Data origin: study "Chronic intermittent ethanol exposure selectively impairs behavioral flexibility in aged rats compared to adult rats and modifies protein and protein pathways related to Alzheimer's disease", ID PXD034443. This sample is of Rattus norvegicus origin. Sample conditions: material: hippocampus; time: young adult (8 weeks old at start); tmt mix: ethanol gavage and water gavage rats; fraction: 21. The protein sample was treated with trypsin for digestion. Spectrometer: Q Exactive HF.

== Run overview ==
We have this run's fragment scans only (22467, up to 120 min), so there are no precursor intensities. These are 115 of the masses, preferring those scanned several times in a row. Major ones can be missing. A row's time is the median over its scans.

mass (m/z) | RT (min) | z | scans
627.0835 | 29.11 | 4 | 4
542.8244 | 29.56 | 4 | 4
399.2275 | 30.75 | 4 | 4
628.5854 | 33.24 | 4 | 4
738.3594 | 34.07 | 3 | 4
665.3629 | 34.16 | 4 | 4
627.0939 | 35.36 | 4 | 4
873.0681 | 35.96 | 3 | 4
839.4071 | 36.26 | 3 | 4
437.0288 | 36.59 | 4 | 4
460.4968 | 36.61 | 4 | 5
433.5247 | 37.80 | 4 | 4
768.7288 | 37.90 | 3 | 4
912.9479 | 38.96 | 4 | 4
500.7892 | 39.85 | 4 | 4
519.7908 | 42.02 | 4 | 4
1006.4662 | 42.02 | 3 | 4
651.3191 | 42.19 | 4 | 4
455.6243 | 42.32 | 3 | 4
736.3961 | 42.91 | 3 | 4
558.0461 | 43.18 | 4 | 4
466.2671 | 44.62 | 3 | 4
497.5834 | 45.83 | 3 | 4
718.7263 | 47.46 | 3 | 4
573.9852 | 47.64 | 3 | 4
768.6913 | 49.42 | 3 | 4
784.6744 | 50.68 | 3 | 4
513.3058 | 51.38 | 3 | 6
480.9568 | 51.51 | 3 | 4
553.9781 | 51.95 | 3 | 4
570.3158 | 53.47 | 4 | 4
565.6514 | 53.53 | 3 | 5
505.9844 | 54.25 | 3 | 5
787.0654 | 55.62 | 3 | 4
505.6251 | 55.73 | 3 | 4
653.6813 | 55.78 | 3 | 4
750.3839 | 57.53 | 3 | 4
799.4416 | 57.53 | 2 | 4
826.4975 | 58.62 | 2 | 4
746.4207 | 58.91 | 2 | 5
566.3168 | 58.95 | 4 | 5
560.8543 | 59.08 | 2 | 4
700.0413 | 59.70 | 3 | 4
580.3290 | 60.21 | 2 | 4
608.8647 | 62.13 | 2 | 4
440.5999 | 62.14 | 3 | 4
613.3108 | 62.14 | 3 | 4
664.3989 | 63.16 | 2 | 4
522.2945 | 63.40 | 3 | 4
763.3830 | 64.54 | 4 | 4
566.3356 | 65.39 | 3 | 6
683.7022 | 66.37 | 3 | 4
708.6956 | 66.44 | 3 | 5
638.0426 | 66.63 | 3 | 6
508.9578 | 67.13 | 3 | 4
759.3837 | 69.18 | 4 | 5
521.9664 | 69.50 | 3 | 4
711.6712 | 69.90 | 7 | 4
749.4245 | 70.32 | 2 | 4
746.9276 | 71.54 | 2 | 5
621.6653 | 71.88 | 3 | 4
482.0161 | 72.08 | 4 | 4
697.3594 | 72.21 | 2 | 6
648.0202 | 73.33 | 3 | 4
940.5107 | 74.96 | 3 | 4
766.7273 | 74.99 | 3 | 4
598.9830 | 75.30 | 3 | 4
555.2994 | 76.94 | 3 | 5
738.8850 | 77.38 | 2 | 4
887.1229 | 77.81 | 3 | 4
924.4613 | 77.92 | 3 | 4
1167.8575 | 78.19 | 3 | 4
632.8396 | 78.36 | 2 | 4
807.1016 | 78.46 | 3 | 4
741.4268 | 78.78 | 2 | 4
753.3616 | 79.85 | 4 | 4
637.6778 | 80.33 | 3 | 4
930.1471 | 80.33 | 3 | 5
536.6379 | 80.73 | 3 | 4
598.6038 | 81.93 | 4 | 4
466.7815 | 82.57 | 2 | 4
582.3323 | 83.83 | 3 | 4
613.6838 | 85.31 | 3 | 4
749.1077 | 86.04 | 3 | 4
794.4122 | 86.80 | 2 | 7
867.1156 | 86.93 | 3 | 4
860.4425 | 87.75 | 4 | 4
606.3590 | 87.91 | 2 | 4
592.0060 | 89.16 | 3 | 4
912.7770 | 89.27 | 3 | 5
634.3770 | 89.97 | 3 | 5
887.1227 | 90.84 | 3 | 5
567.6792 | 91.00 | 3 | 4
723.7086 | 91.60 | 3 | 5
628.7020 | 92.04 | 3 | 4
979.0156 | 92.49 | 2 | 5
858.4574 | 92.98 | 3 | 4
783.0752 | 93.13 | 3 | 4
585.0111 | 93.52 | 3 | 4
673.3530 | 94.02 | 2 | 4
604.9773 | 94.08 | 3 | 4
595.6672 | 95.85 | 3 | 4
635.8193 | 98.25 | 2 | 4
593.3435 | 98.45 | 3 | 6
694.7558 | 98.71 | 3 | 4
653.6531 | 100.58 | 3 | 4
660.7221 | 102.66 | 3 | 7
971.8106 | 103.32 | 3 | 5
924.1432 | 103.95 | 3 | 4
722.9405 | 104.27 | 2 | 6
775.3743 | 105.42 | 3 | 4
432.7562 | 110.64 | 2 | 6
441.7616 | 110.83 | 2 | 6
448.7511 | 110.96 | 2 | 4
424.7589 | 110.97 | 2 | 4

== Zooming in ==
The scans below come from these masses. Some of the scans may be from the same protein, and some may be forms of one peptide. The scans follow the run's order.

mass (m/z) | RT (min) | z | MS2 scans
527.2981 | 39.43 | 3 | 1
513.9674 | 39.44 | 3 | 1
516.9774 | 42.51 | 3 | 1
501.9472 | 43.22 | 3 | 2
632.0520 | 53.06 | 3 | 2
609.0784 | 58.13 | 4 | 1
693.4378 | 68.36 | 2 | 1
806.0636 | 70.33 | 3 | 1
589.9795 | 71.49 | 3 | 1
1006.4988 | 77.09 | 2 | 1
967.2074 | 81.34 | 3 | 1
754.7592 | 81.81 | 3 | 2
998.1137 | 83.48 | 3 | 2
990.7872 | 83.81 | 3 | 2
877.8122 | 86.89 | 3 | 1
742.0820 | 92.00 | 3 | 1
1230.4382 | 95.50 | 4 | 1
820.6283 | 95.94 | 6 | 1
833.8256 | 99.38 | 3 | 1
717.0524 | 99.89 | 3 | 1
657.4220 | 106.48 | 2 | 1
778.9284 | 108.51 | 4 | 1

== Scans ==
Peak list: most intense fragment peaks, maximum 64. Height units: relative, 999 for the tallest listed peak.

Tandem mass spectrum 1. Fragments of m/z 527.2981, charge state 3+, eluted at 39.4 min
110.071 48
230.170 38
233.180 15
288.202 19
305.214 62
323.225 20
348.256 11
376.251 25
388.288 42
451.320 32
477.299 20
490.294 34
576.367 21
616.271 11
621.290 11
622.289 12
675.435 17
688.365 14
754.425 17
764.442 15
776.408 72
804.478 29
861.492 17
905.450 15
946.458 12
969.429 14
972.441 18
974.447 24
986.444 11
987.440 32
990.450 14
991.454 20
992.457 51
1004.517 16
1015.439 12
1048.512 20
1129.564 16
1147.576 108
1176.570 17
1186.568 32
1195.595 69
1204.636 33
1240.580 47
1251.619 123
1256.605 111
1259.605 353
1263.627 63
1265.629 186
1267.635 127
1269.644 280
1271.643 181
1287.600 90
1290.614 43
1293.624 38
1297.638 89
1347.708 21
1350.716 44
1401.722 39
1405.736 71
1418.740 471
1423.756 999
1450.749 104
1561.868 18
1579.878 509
Peak assignments: 1579.878 parent, 305.214 whole tag, 1204.636 y8, 451.320 y1, 376.251 b1, 576.367 b3, 477.299 b2, 754.425 y4, 675.435 b4, 1129.564 b8, 1004.517 y6, 905.450 y5, 348.256 a1
Putative peptide: [TMTpro]-ATVVESSEK[TMTpro], carrying a sodium ion in place of a proton (+21.982 Da) at an undetermined site
ID confidence: 0.40
Alternative assignments: something unlisted (0.60)

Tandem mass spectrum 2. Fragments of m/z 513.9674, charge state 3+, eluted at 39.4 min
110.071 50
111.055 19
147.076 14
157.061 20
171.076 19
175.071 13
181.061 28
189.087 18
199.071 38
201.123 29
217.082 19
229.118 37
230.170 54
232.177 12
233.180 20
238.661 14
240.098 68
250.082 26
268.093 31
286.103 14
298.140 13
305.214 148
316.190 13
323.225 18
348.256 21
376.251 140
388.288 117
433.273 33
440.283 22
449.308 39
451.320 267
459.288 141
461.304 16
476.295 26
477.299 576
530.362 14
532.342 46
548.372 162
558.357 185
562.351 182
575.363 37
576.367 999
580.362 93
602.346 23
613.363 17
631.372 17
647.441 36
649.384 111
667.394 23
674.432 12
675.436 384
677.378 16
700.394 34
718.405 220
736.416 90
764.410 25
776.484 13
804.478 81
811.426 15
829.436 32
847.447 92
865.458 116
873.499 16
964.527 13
Peak assignments: 576.367 b3, 477.299 b2, 675.436 b4, 451.320 y1, 718.405 y4-H2O, 558.357 b3-H2O, 562.351 y2-H2O, 548.372 a3, 305.214 whole tag, 459.288 b2-H2O, 376.251 b1, 865.458 y5, 649.384 y3, 580.362 y2, 847.447 y5-H2O, 736.416 y4, 804.478 b5, 449.308 a2, 199.071 internal S[Dehydrated]E, 229.118 internal VE, 647.441 a4, 268.093 internal ESS[Dehydrated]-H2O, 201.123 internal TV, 181.061 internal S[Dehydrated]E-H2O, 348.256 a1, 157.061 internal SS[Dehydrated], 171.076 internal S[Dehydrated]E-CO, 217.082 internal ES, 189.087 internal ES-CO, 631.372 y3-H2O, 873.499 b6-H2O, 286.103 internal ESS[Dehydrated], 964.527 y6, 776.484 a5, 316.190 y3-H2O 2+
Putative peptide: [TMTpro]-ATVVESS[Dehydrated]EK[TMTpro]
ID confidence: 0.60
Alternative assignments: [TMTpro]-ATVVES[Dehydrated]SEK[TMTpro] (0.30); something unlisted (0.10)
Too few site-determining ions to place the modification firmly.

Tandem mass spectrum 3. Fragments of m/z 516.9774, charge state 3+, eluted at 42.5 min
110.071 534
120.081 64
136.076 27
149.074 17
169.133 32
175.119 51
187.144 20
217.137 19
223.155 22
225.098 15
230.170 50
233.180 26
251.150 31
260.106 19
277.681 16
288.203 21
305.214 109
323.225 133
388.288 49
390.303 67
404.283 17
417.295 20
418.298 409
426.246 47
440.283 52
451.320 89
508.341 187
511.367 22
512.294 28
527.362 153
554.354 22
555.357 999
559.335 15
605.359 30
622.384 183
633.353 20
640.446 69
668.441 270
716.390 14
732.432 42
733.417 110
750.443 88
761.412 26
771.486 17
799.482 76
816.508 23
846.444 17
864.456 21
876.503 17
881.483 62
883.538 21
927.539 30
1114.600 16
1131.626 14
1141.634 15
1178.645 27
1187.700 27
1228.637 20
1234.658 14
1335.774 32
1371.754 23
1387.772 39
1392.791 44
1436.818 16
Peak assignments: 555.357 b2, 110.071 H immonium, 418.298 b1, 668.441 b3, 508.341 y2, 622.384 y3, 527.362 a2, 733.417 y4-NH3, 305.214 whole tag, 451.320 y1, 750.443 y4, 799.482 b4, 640.446 a3, 390.303 a1, 881.483 y5, 732.432 y4-H2O, 251.150 internal HL, 605.359 y3-NH3, 927.539 b5, 512.294 b6-H2O 2+, 223.155 internal HL-CO, 864.456 y5-NH3, 260.106 internal MQ, 771.486 a4, 1114.600 y7-NH3, 1131.626 y7
Putative peptide: [TMTpro]-IHLMQNGK[TMTpro]
ID confidence: 0.99

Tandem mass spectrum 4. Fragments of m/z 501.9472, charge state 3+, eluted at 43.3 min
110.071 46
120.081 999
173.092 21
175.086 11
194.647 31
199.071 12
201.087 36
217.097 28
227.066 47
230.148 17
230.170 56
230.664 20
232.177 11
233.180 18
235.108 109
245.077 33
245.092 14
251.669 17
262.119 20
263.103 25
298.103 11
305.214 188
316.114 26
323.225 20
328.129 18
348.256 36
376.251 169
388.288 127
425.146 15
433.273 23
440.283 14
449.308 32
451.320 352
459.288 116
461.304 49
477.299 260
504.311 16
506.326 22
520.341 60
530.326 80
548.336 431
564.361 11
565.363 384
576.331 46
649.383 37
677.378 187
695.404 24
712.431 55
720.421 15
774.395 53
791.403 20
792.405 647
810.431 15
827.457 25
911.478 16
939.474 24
Peak assignments: 120.081 F immonium, 792.405 b5, 548.336 b3, 565.363 y2, 451.320 y1, 477.299 b2, 305.214 whole tag, 677.378 b4, 376.251 b1, 459.288 b2-H2O, 235.108 internal DF-CO, 530.326 b3-H2O, 520.341 a3, 712.431 y3, 774.395 b5-H2O, 227.066 internal ED-H2O, 649.383 a4, 348.256 a1, 201.087 internal AE, 245.077 internal ED, 449.308 a2, 316.114 internal AED, 827.457 y4, 263.103 internal DF, 939.474 b6, 695.404 y3-NH3, 173.092 internal TA, 262.119 internal FN, 911.478 a6, 810.431 y4-NH3, 298.103 internal AED-H2O
Putative peptide: [TMTpro]-ATAEDFNK[TMTpro]
ID confidence: 0.99

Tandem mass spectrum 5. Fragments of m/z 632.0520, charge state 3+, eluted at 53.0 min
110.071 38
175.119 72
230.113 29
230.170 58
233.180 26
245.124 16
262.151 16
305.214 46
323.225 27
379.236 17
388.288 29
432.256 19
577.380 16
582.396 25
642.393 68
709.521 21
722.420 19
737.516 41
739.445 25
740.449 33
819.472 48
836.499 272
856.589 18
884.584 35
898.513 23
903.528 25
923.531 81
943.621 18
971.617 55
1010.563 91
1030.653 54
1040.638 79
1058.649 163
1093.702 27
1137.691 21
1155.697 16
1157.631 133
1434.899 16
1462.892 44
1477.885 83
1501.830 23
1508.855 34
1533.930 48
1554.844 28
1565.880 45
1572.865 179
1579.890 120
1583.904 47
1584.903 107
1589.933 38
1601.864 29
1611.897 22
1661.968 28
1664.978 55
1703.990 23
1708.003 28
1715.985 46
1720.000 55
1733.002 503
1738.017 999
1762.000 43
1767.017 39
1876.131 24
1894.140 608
Peak assignments: 1894.140 parent, 836.499 y8, 1058.649 b4, 1157.631 y11, 1010.563 y10, 923.531 y9, 1040.638 b4-H2O, 175.119 y1, 642.393 y6, 971.617 b3, 1030.653 a4, 819.472 y8-NH3, 1533.930 b9, 305.214 whole tag, 1462.892 b8, 737.516 b1, 884.584 b2, 739.445 y7, 709.521 a1, 1137.691 b5-H2O, 722.420 y7-NH3, 432.256 y4, 856.589 a2, 943.621 a3, 379.236 internal PPLA, 245.124 y2-NH3, 262.151 y2, 1434.899 a8, 1155.697 b5
Putative peptide: [TMTpro]-K[TMTpro]FSSPPPLAVSR
ID confidence: 0.99

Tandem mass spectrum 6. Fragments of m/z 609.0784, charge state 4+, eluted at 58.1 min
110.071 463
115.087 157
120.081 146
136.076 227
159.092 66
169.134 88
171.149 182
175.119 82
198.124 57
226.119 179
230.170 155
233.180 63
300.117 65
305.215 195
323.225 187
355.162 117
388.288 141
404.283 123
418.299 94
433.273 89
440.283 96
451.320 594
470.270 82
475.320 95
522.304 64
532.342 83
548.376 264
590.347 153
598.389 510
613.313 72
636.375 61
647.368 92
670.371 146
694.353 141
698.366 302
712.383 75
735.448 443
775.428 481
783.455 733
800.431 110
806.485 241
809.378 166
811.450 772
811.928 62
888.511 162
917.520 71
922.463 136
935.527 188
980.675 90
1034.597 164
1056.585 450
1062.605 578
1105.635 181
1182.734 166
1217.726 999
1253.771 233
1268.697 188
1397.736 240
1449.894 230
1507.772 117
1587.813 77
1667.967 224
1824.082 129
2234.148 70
Peak assignments: 811.450 b7, 783.455 a7, 451.320 y1, 598.389 y2, 110.071 H immonium, 735.448 y3, 698.366 b6, 806.485 y4, 1397.736 y9, 136.076 Y immonium, 305.215 whole tag, 1268.697 y8, 935.527 y5, 171.149 a2, 1105.635 y7, 1034.597 y6, 120.081 F immonium, 670.371 a6, 355.162 internal PQE, 470.270 b4, 917.520 y5-H2O, 811.928 y11 2+
Putative peptide: VVDRPMLPQEYAVEAHFK[TMTpro]
ID confidence: 0.99

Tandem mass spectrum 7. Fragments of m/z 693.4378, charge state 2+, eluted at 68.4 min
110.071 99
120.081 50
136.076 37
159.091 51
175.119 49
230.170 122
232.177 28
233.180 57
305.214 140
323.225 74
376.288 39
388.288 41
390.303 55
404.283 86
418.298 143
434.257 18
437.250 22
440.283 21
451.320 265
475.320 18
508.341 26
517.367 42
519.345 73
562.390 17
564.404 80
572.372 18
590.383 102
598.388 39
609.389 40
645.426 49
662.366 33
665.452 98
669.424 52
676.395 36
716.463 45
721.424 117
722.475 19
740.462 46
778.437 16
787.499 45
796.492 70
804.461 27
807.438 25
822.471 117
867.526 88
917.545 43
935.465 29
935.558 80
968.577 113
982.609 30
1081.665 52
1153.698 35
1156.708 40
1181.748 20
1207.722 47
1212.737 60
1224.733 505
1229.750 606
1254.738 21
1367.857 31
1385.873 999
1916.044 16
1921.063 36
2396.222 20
Peak assignments: 1385.873 parent, 451.320 y1, 418.298 b1, 305.214 whole tag, 721.424 b4, 822.471 b5, 968.577 y6, 590.383 b3, 665.452 y3, 867.526 y5, 935.558 b6, 564.404 y2, 519.345 b2, 796.492 y4, 390.303 a1, 917.545 b6-H2O, 804.461 b5-H2O, 572.372 b3-H2O, 562.390 a3
Putative peptide: [TMTpro]-LTAMTLK[TMTpro]
ID confidence: 0.99

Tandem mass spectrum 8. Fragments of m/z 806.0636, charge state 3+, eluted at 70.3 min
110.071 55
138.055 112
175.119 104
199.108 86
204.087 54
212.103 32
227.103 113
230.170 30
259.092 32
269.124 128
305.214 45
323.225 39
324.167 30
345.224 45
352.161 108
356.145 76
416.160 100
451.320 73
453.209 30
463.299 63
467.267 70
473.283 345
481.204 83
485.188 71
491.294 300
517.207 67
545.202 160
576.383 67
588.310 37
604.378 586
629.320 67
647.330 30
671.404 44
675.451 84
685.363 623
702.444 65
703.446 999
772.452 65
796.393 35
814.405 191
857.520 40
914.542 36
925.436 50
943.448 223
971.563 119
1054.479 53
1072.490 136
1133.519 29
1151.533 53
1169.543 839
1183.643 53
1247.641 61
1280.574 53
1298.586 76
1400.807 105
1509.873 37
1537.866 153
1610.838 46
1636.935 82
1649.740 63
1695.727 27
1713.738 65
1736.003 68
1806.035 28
Peak assignments: 703.446 b3, 1169.543 y11, 685.363 y7, 604.378 b2, 473.283 y5, 491.294 b1, 943.448 y9, 814.405 y8, 545.202 internal PGGGM[Oxidation]E, 1072.490 y10, 269.124 internal PGGG, 971.563 b7, 227.103 internal EP, 175.119 y1, 416.160 internal PGGGM[Oxidation], 199.108 internal EP-CO, 675.451 a3, 1298.586 y12, 356.145 internal EPE, 485.188 internal EPEE, 576.383 a2, 1713.738 y17, 1649.740 y17-CH4SO, 463.299 a1, 1247.641 b9, 1280.574 y12-H2O, 1054.479 y10-H2O, 1183.643 b9-CH4SO, 1151.533 y11-H2O, 925.436 y9-H2O, 345.224 y3, 305.214 whole tag, 857.520 b5, 588.310 y6, 914.542 b6, 796.393 y8-H2O, 259.092 internal EE, 212.103 internal PGG, 1695.727 y17-H2O
Putative peptide: [TMTpro]-WIVPGGGM[Oxidation]EPEEEPDGAAVR
ID confidence: 0.99

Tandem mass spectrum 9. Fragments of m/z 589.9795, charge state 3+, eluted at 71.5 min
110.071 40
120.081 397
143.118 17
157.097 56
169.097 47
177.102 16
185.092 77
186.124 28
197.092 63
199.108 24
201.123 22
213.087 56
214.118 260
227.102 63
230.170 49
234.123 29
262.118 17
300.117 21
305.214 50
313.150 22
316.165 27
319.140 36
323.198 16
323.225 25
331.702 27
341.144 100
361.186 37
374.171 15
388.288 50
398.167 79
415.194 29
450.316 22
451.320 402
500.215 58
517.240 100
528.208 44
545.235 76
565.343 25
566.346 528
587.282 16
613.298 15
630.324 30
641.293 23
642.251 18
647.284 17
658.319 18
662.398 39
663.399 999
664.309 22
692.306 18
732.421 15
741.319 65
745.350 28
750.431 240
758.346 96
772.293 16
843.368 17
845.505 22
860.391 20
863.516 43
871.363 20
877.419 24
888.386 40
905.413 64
Peak assignments: 663.399 y3, 566.346 y2, 451.320 y1, 120.081 F immonium, 214.118 b2, 750.431 y4, 341.144 internal PEN, 758.346 b7, 398.167 internal PENG, 185.092 internal SP, 545.235 internal PENGF, 741.319 b7-NH3, 905.413 b8, 227.102 internal PE, 197.092 b2-NH3, 157.097 internal SP-CO, 213.087 internal PD, 305.214 whole tag, 863.516 y5, 888.386 b8-NH3, 361.186 b3, 319.140 internal NGF, 234.123 internal NF-CO, 186.124 a2, 877.419 a8, 199.108 internal PE-CO, 201.123 internal LS, 845.505 y5-H2O, 300.117 internal SPD, 658.319 internal PENGFL, 262.118 internal NF, 323.198 y3-H2O 2+, 587.282 b5, 374.171 internal FPE, 732.421 y4-H2O
Putative peptide: VNFPENGFLSPDK[TMTpro]
ID confidence: 0.99

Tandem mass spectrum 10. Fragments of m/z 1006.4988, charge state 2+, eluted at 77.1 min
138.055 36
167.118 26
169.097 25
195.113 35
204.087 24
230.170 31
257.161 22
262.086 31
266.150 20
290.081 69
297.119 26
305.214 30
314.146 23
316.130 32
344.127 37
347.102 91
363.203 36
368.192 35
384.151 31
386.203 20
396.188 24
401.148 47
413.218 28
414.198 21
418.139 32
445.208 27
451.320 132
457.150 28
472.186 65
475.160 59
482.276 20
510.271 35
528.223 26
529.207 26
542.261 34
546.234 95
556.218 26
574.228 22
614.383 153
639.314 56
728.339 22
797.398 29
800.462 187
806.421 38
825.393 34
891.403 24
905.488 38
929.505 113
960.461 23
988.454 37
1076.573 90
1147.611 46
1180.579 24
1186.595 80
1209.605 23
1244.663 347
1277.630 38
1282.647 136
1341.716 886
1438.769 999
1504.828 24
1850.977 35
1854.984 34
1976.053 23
Peak assignments: 1438.769 y9, 1341.716 y8, 1244.663 y7, 800.462 y3, 614.383 y2, 451.320 y1, 929.505 y4, 546.234 a6, 347.102 b3, 1076.573 y5, 290.081 b2, 475.160 b5, 639.314 internal PPPAFE, 1147.611 y6, 363.203 internal PPPA, 195.113 internal PP, 510.271 internal PPPAF, 542.261 internal PPAFE, 316.130 internal EW, 418.139 b4, 262.086 a2, 305.214 whole tag, 457.150 b5-H2O, 413.218 internal PPAF, 445.208 internal PAFE, 167.118 internal PP-CO, 556.218 b6-H2O, 169.097 internal PA, 728.339 internal PPAFEW, 574.228 b6, 266.150 internal PPA
Putative peptide: C[Carbamidomethyl]EGAGVPPPAFEWYK[TMTpro]
ID confidence: 0.99

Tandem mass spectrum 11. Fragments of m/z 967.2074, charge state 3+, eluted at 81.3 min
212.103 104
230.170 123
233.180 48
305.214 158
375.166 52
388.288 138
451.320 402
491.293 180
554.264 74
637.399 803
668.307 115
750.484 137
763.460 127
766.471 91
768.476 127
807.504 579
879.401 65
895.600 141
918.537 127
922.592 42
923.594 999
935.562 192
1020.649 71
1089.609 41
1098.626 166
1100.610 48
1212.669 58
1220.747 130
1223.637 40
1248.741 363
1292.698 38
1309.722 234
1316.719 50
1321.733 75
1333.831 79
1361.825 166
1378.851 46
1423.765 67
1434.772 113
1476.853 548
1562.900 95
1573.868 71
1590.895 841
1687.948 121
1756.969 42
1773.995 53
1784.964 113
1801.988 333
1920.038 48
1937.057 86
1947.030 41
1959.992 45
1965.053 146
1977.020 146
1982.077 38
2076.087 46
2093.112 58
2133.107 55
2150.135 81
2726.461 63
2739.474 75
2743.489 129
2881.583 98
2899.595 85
Peak assignments: 923.594 b2, 1590.895 b8, 637.399 y2, 807.504 y4, 1476.853 b7, 451.320 y1, 1248.741 b5, 1801.988 b10, 1309.722 y8, 935.562 y5, 491.293 b1, 1098.626 y6, 1361.825 b6, 305.214 whole tag, 1977.020 y14, 1965.053 b11, 895.600 a2, 750.484 y3, 1220.747 a5, 918.537 y5-NH3, 1687.948 b9, 668.307 internal PPMIDN, 1784.964 b10-NH3, 212.103 internal NP, 1562.900 a8, 1937.057 a11, 2899.595 parent, 2150.135 b13, 1333.831 a6, 554.264 internal PPMID, 1020.649 b3, 1573.868 b8-NH3, 1423.765 y9, 1212.669 y7, 2093.112 b12, 2133.107 b13-NH3, 1773.995 a10, 375.166 internal PNY, 2076.087 b12-NH3, 1959.992 y14-NH3, 1947.030 b11-H2O, 1292.698 y8-NH3
Putative peptide: [TMTpro]-WK[TMTpro]PPMIDNPNYQGIWK[TMTpro]
ID confidence: 0.99

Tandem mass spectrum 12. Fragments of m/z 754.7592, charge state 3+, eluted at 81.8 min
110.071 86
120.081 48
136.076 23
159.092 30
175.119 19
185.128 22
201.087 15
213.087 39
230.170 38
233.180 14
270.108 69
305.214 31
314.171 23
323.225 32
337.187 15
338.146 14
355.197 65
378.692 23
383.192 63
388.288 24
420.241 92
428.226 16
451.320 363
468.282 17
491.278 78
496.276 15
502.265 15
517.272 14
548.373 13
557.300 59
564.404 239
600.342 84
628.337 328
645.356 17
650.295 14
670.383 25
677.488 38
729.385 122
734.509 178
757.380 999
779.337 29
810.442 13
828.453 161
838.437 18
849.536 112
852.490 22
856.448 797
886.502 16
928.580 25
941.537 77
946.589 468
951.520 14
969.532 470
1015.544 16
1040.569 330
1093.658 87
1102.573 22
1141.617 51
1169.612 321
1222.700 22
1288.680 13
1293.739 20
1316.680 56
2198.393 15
Peak assignments: 757.380 b4, 856.448 b5, 969.532 b6, 946.589 y6, 451.320 y1, 1040.569 b7, 628.337 b3, 1169.612 b8, 564.404 y2, 734.509 y4, 828.453 a5, 729.385 a4, 849.536 y5, 420.241 b1, 1093.658 y7, 110.071 H immonium, 600.342 a3, 491.278 b2, 941.537 a6, 270.108 internal PDG, 383.192 internal PDGL, 1316.680 b9, 1141.617 a8, 120.081 F immonium, 213.087 internal PD, 677.488 y3, 305.214 whole tag, 928.580 y6-H2O, 314.171 internal LAE, 1222.700 y8, 185.128 internal LA, 1293.739 y9, 838.437 b5-H2O, 886.502 y13 2+, 496.276 internal PDGLI, 201.087 internal AE, 338.146 internal AHE, 951.520 b6-H2O, 1288.680 a9
Putative peptide: [TMTpro]-DAHEVLAEFPDGLIK[TMTpro]
ID confidence: 0.99

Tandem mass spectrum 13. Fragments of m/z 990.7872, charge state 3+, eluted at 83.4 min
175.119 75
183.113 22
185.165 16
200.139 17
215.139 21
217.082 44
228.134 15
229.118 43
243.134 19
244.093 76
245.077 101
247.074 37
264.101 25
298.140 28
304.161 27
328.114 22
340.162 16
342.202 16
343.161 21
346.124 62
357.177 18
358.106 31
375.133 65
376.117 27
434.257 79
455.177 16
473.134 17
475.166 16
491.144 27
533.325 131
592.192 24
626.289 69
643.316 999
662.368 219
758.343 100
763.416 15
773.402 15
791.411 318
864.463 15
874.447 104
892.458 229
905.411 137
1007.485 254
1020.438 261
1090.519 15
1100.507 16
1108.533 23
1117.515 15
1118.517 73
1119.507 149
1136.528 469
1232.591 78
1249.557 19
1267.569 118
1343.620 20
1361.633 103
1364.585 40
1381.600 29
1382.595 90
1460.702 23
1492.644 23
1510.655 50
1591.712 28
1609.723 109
Peak assignments: 643.316 y5, 1136.528 b7, 791.411 b4, 1020.438 y8, 1007.485 b6, 892.458 b5, 662.368 b3, 1119.507 y9, 905.411 y7, 533.325 b2, 1267.569 b8, 1609.723 b11, 874.447 b5-H2O, 1361.633 y11, 245.077 internal DE, 758.343 y6, 1382.595 b9, 434.257 b1, 1232.591 y10, 244.093 internal DQ, 175.119 y1, 1118.517 b7-H2O, 626.289 y5-NH3, 375.133 internal MDQ, 346.124 internal ETD, 1510.655 b10, 217.082 internal TD, 229.118 internal VE, 1364.585 b9-H2O, 247.074 internal MD, 358.106 internal DEM-H2O, 1591.712 b11-H2O, 376.117 internal DEM, 491.144 internal DEMD, 304.161 y2, 1460.702 y12, 1492.644 b10-H2O, 1108.533 a7, 328.114 internal ETD-H2O, 215.139 internal EL-CO, 343.161 internal DQV, 1343.620 y11-H2O, 243.134 internal EL, 1249.557 b8-H2O, 357.177 internal QVE, 200.139 internal QV-CO, 342.202 internal VEL, 340.162 internal PNQ, 475.166 internal EETD, 763.416 a4, 773.402 b4-H2O, 228.134 internal QV, 864.463 a5
Putative peptide: [TMTpro]-EVEETDEMDQVELVDFDPNQER
ID confidence: 0.99

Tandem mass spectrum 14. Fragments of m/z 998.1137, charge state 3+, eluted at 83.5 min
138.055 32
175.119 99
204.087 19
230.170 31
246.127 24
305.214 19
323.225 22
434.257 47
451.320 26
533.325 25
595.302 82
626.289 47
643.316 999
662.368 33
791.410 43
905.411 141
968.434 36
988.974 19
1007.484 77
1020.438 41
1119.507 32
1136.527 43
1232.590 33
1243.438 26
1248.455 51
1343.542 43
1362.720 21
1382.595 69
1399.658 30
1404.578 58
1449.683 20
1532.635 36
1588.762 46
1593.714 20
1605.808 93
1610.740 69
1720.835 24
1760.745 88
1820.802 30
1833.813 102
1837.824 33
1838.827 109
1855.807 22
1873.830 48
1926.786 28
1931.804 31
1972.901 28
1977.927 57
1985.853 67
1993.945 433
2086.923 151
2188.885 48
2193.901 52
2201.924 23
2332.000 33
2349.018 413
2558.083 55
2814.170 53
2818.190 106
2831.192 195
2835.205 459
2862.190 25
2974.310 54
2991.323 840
Relative to scan 13, the neutral mass is about 21.98 Da heavier. Shared peaks include that scan's b6, b7, y1, y5, y7, y8, y9 and y10. Shifted by that mass: that scan's b9 to 1404.578, b10 to 1532.635.
Peak assignments: 643.316 y5, 905.411 y7, 175.119 y1, 1760.745 b12, 1007.484 b6, 1985.853 y16, 1404.578 b9, 1873.830 b13, 626.289 y5-NH3, 434.257 b1, 1588.762 y13, 791.410 b4, 1136.527 b7, 1020.438 y8, 1532.635 b10, 662.368 b3, 2332.000 b17-H2O, 1232.590 y10, 1119.507 y9, 1972.901 b14, 533.325 b2, 2201.924 y18, 1855.807 b13-H2O, 305.214 whole tag
Putative peptide: [TMTpro]-EVEETDEMDQVELVDFDPNQER and a sodium ion in place of a proton (+21.982 Da), position not fixed by the fragments
ID confidence: 0.90

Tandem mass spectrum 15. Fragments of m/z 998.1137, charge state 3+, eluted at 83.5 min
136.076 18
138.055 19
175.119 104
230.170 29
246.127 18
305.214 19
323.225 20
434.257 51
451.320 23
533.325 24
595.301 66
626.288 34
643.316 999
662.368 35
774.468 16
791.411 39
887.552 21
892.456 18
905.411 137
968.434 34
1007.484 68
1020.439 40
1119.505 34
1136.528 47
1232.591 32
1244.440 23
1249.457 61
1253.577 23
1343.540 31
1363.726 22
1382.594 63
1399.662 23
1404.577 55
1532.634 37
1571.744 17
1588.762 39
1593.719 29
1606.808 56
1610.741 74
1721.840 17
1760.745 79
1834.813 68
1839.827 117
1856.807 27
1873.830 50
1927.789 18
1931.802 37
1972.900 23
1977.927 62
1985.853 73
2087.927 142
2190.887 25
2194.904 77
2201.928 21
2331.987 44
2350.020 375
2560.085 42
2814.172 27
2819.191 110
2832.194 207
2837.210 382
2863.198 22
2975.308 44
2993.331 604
The same precursor as scan 14 and at about the same time. Shared peaks include that scan's y5, y7, y8, y9, y10, y13, y16 and y18.
Peak assignments: 643.316 y5, 2350.020 b17, 2087.927 b15, 905.411 y7, 175.119 y1, 1760.745 b12, 1985.853 y16, 1007.484 b6, 1404.577 b9, 434.257 b1, 1873.830 b13, 1136.528 b7, 1020.439 y8, 791.411 b4, 1588.762 y13, 1532.634 b10, 662.368 b3, 1119.505 y9, 626.288 y5-NH3, 1232.591 y10, 1856.807 y15, 533.325 b2, 1972.900 b14, 2201.928 y18, 305.214 whole tag, 892.456 b5, 1571.744 y13-NH3
Putative peptide: [TMTpro]-EVEETDEMDQVELVDFDPNQER and a sodium ion in place of a proton (+21.982 Da), position not fixed by the fragments
ID confidence: 0.90

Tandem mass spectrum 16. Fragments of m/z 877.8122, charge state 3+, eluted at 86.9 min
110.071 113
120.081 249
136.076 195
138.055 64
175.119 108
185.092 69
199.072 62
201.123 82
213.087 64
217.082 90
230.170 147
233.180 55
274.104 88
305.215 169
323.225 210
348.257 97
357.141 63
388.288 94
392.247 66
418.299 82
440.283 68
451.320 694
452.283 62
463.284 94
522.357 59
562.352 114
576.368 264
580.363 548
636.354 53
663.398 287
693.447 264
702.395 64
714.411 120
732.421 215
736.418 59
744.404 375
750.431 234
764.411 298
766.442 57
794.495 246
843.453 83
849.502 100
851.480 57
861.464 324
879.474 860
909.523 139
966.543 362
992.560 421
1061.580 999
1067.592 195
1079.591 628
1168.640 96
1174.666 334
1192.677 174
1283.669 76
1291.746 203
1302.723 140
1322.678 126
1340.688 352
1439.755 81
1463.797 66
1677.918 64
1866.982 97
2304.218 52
Peak assignments: 1061.580 b8-H2O, 879.474 b6, 451.320 y1, 1079.591 b8, 580.363 y2, 992.560 b7, 966.543 y6, 1340.688 y10, 1174.666 b9-H2O, 861.464 b6-H2O, 663.398 b4, 693.447 y3, 576.368 b3, 794.495 y4, 750.431 b5, 732.421 b5-H2O, 1291.746 b10, 1067.592 y7, 1192.677 b9, 305.215 whole tag, 909.523 y5, 1322.678 y10-H2O, 562.352 y2-H2O, 1168.640 y8, 463.284 b2, 217.082 internal SE, 274.104 internal GDT, 201.123 internal LS, 1439.755 y11, 1283.669 y9, 1463.797 b12, 392.247 b1, 199.072 internal SE-H2O, 851.480 a6
Putative peptide: [TMTpro]-SALSSELSLVGDTTGDTLEK[TMTpro]
ID confidence: 0.99

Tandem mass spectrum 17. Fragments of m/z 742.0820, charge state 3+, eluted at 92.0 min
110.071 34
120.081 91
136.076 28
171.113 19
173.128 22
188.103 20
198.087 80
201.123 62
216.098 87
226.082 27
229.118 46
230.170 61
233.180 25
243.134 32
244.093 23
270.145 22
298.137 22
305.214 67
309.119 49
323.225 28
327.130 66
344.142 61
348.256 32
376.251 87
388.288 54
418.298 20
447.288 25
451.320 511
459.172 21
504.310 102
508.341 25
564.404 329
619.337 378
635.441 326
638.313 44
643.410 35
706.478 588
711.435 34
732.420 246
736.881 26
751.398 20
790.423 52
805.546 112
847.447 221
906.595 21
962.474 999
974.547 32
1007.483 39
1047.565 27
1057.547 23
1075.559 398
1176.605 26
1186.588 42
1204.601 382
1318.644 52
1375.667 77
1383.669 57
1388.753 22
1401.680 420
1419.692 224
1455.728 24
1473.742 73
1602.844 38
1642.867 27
Peak assignments: 962.474 b6, 706.478 y4, 451.320 y1, 1401.680 b10-H2O, 1075.559 b7, 1204.601 b8, 619.337 b3, 564.404 y2, 635.441 y3, 732.420 b4, 1419.692 b10, 847.447 b5, 805.546 y5, 504.310 b2, 216.098 internal NT, 376.251 b1, 198.087 internal NT-H2O, 305.214 whole tag, 201.123 internal TV, 344.142 internal DLD, 1318.644 b9, 229.118 internal DL, 1186.588 b8-H2O, 243.134 internal LE, 348.256 a1, 1047.565 a7, 1176.605 a8, 1057.547 b7-H2O, 244.093 internal QD, 173.128 internal TV-CO, 459.172 internal DLDD, 906.595 y6, 188.103 internal NT-CO, 171.113 internal VA
Putative peptide: [TMTpro]-AQDLDDLENTVAALK[TMTpro]
ID confidence: 0.99

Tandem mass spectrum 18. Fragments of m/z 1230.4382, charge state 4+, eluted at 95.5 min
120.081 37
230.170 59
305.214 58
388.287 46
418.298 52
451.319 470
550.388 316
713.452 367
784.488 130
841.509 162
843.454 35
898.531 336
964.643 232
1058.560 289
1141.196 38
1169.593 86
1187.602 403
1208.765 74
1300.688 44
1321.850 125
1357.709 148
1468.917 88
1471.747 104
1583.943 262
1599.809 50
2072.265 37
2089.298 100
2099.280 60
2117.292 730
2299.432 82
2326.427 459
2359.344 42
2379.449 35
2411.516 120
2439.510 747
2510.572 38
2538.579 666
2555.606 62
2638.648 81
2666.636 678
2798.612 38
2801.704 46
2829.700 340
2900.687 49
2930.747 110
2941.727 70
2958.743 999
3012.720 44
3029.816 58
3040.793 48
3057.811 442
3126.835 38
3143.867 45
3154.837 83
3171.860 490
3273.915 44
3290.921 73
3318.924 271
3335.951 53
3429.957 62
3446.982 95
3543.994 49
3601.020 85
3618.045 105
Peak assignments: 2117.292 b10, 451.319 y1, 1187.602 y8, 713.452 y3, 898.531 y6, 550.388 y2, 1058.560 y7, 1583.943 b8, 964.643 b3, 841.509 y5, 1357.709 y10, 784.488 y4, 1321.850 b6, 1471.747 y11, 2089.298 a10, 1468.917 b7, 1169.593 y8-H2O, 3601.020 b23-H2O, 3154.837 b19-H2O, 1208.765 b5, 2941.727 b17-H2O, 3429.957 b21-H2O, 2099.280 b10-H2O, 305.214 whole tag, 418.298 b1, 1599.809 y12, 3543.994 b22-H2O, 3040.793 b18-H2O, 1300.688 y9, 120.081 F immonium
Putative peptide: [TMTpro]-LNK[TMTpro]PFLFDTK[TMTpro]PLIVQYEVNFQNGIEC[Carbamidomethyl]GGAYVK[TMTpro]
ID confidence: 0.99

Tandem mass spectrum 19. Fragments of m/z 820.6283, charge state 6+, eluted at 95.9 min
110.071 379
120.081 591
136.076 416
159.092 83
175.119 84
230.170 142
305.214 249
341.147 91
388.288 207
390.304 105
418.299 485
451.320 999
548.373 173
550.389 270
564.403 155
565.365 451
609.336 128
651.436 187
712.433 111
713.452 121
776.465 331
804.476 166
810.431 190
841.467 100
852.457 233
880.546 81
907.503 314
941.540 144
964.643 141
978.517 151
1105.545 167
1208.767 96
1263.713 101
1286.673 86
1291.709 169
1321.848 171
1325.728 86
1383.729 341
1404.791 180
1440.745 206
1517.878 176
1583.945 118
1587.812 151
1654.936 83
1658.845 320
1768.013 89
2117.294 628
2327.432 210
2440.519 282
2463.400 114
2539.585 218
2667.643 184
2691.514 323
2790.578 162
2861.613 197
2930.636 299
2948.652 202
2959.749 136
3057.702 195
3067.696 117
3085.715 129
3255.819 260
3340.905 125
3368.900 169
The same neutral mass as scan 18, in a different charge state and at about the same time. The peaks in common include scan 18's b3, b5, b6, b8, b10, y1, y2 and y3.
Peak assignments: 451.320 y1, 2117.294 b10, 120.081 F immonium, 418.299 b1, 136.076 Y immonium, 2440.519 b13, 550.389 y2, 305.214 whole tag, 2539.585 b14, 2327.432 b12, 2667.643 b15, 1321.848 b6, 964.643 b3, 2959.749 b17, 713.452 y3, 1583.945 b8, 390.304 a1, 1208.767 b5
Putative peptide: [TMTpro]-LNK[TMTpro]PFLFDTK[TMTpro]PLIVQYEVNFQNGIEC[Carbamidomethyl]GGAYVK[TMTpro]
ID confidence: 0.90

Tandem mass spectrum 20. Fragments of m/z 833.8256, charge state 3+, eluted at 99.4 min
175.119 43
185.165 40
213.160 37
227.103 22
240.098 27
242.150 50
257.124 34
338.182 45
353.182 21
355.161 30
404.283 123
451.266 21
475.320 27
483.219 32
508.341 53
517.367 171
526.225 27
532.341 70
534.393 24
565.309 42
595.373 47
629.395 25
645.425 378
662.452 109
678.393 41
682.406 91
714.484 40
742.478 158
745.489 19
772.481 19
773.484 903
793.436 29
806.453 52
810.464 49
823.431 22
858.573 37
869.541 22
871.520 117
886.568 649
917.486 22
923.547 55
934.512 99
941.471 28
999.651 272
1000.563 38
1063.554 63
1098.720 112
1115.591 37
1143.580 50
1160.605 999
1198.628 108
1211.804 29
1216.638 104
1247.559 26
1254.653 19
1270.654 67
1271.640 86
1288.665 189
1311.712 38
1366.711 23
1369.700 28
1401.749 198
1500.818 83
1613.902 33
Peak assignments: 1160.605 y9, 773.484 b4, 886.568 b5, 645.425 b3, 999.651 b6, 1401.749 y11, 1288.665 y10, 517.367 b2, 404.283 b1, 1098.720 b7, 934.512 y7, 1271.640 y10-NH3, 1500.818 y12, 1270.654 y10-H2O, 1063.554 y8, 806.453 y6, 242.150 internal LQ, 1143.580 y9-NH3, 338.182 y2, 175.119 y1, 565.309 y4, 678.393 y5, 185.165 internal LV-CO, 213.160 internal LV, 858.573 a5, 257.124 internal QQ, 1613.902 y13, 483.219 internal QPEQ, 355.161 internal QPE, 1211.804 b8, 227.103 internal PE, 917.486 y7-NH3, 869.541 b5-NH3, 451.266 y3, 745.489 a4
Putative peptide: [TMTpro]-VLQQLLVLQPEQQLNIYR
ID confidence: 0.99

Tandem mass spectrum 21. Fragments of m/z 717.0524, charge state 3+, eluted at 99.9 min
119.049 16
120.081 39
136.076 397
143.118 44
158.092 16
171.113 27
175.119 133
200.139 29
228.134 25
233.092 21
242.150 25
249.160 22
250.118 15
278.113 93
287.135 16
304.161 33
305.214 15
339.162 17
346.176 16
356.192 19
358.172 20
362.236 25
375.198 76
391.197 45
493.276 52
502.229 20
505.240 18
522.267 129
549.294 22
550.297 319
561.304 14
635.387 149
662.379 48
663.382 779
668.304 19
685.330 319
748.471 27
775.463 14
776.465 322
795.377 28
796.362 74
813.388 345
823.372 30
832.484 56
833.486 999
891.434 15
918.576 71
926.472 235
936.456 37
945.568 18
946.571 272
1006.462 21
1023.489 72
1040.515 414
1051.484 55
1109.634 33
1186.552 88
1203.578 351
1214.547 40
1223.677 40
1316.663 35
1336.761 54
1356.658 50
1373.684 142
Peak assignments: 833.486 b6, 663.382 b4, 1040.515 y8, 136.076 Y immonium, 1203.578 y9, 813.388 y6, 776.465 b5, 685.330 y5, 550.297 b3, 946.571 b7, 926.472 y7, 635.387 a4, 1373.684 y11, 175.119 y1, 522.267 y4, 278.113 internal YN, 1186.552 y9-NH3, 375.198 y3, 796.362 y6-NH3, 1023.489 y8-NH3, 918.576 a7, 1336.761 b10, 493.276 b2, 1356.658 y11-NH3, 391.197 internal LYN, 143.118 internal GL-CO, 1223.677 b9, 120.081 F immonium, 1316.663 y10, 304.161 y2, 1109.634 b8, 200.139 internal NL-CO, 795.377 y6-H2O, 748.471 a5, 171.113 internal GL, 242.150 internal LQ, 362.236 b1, 228.134 internal NL, 358.172 y3-NH3, 668.304 y5-NH3, 356.192 internal NLQ, 505.240 y4-NH3, 287.135 y2-NH3, 158.092 y1-NH3, 250.118 internal YN-CO, 305.214 whole tag
Putative peptide: [TMTpro]-GMGLLGLYNLQYFAER
ID confidence: 0.99

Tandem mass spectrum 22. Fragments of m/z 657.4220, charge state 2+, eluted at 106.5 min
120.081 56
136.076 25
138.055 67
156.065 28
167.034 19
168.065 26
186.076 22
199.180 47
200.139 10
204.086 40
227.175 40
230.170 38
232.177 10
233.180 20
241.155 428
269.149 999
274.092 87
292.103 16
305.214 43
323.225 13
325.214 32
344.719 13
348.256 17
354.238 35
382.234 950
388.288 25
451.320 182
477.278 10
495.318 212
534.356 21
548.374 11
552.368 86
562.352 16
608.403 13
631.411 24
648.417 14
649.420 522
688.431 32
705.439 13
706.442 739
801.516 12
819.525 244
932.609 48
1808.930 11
Peak assignments: none made
Putative peptide: none found

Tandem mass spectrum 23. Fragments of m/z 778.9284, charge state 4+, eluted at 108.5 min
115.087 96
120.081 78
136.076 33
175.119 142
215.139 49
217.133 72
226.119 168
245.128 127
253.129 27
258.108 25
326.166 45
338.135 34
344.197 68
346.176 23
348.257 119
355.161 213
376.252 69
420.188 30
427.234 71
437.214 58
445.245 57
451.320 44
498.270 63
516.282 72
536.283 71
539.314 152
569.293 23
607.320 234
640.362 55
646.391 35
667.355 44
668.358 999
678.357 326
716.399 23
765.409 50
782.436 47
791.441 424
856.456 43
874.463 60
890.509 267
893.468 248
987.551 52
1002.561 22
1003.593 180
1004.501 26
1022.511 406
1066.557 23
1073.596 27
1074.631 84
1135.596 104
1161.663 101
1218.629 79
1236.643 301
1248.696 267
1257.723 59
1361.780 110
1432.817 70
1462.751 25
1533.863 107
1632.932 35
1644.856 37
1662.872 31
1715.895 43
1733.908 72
Peak assignments: 668.358 b3, 791.441 y7, 1022.511 b6, 678.357 y6, 1236.643 b8, 1248.696 y12, 890.509 y8, 893.468 b5, 607.320 y5, 355.161 internal EPQ, 1003.593 y9, 226.119 internal PQ, 539.314 b2, 175.119 y1, 245.128 internal PF, 348.257 a1, 1361.780 y13, 1533.863 y15, 1135.596 b7, 1161.663 y11, 1074.631 y10, 1218.629 b8-H2O, 120.081 F immonium, 1733.908 b13-H2O, 217.133 internal PF-CO, 516.282 internal PFVTA, 536.283 y4, 1432.817 y14, 376.252 b1, 344.197 internal PFV, 437.214 y3, 445.245 internal TPFV, 640.362 a3, 765.409 b4, 215.139 internal LT, 1632.932 y16, 136.076 Y immonium, 1662.872 b12-H2O, 420.188 y3-NH3, 1004.501 b6-H2O, 1462.751 b10-H2O, 258.108 internal QE, 346.176 internal TPF, 569.293 internal PQELT
Putative peptide: [TMTpro]-AYEPQELTPFVTAISSALVIAAVFDR
ID confidence: 0.99

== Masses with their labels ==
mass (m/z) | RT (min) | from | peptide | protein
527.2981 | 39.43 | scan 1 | [TMTpro]-ATVVESSEK[TMTpro] with a sodium ion in place of a proton (+21.982 Da) (unlocalised) (only a guess) | Ywhag, if the peptide is right
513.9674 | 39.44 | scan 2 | [TMTpro]-ATVVESS[Dehydrated]EK[TMTpro] (site uncertain) | Ywhag
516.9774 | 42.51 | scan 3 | [TMTpro]-IHLMQNGK[TMTpro] | Syt1 (or a close relative)
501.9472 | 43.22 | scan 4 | [TMTpro]-ATAEDFNK[TMTpro] | Elmo2
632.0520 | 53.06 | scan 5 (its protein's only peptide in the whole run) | [TMTpro]-K[TMTpro]FSSPPPLAVSR | Rasgrf2 (rests on one peptide)
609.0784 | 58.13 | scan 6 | VVDRPMLPQEYAVEAHFK[TMTpro] | Adap1
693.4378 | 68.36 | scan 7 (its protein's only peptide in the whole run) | [TMTpro]-LTAMTLK[TMTpro] | Noct (rests on one peptide)
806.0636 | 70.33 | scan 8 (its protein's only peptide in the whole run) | [TMTpro]-WIVPGGGM[Oxidation]EPEEEPDGAAVR | Nudt11 (rests on one peptide)
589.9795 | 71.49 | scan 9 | VNFPENGFLSPDK[TMTpro] | Dnaja1
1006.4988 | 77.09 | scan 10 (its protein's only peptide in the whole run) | C[Carbamidomethyl]EGAGVPPPAFEWYK[TMTpro] | Negr1 (rests on one peptide)
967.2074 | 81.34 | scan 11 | [TMTpro]-WK[TMTpro]PPMIDNPNYQGIWK[TMTpro] | Canx
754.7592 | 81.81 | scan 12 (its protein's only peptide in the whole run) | [TMTpro]-DAHEVLAEFPDGLIK[TMTpro] | Tiam2 (rests on one peptide)
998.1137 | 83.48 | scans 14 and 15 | [TMTpro]-EVEETDEMDQVELVDFDPNQER plus a sodium ion in place of a proton (+21.982 Da), site not determined | Dnaja1
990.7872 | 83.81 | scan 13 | [TMTpro]-EVEETDEMDQVELVDFDPNQER | Dnaja1
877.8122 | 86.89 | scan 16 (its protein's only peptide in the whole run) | [TMTpro]-SALSSELSLVGDTTGDTLEK[TMTpro] | Crebbp (rests on one peptide)
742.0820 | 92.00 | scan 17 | [TMTpro]-AQDLDDLENTVAALK[TMTpro] | Lztfl1
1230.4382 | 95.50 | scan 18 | [TMTpro]-LNK[TMTpro]PFLFDTK[TMTpro]PLIVQYEVNFQNGIEC[Carbamidomethyl]GGAYVK[TMTpro] | Canx
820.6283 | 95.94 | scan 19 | [TMTpro]-LNK[TMTpro]PFLFDTK[TMTpro]PLIVQYEVNFQNGIEC[Carbamidomethyl]GGAYVK[TMTpro] | Canx
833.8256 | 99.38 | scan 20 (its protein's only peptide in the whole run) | [TMTpro]-VLQQLLVLQPEQQLNIYR | Cds1 (rests on one peptide)
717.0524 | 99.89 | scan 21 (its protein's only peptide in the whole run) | [TMTpro]-GMGLLGLYNLQYFAER | Elmod1 (rests on one peptide)
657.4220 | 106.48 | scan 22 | unknown | -
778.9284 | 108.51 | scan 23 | [TMTpro]-AYEPQELTPFVTAISSALVIAAVFDR | Tubulin-specific chaperone D (A6HLP7)

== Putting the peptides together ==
- Scans 9, 13, 14 and 15: 2 peptides of DnaJ homolog subfamily A member 1 (Dnaja1, P63036). These scans cover residues 326-338 and 351-372 of its 397 residues.
- Scans 11, 18 and 19: 2 peptides of Calnexin (Canx, P35565). These scans cover residues 136-167 and 384-399 of its 591 residues.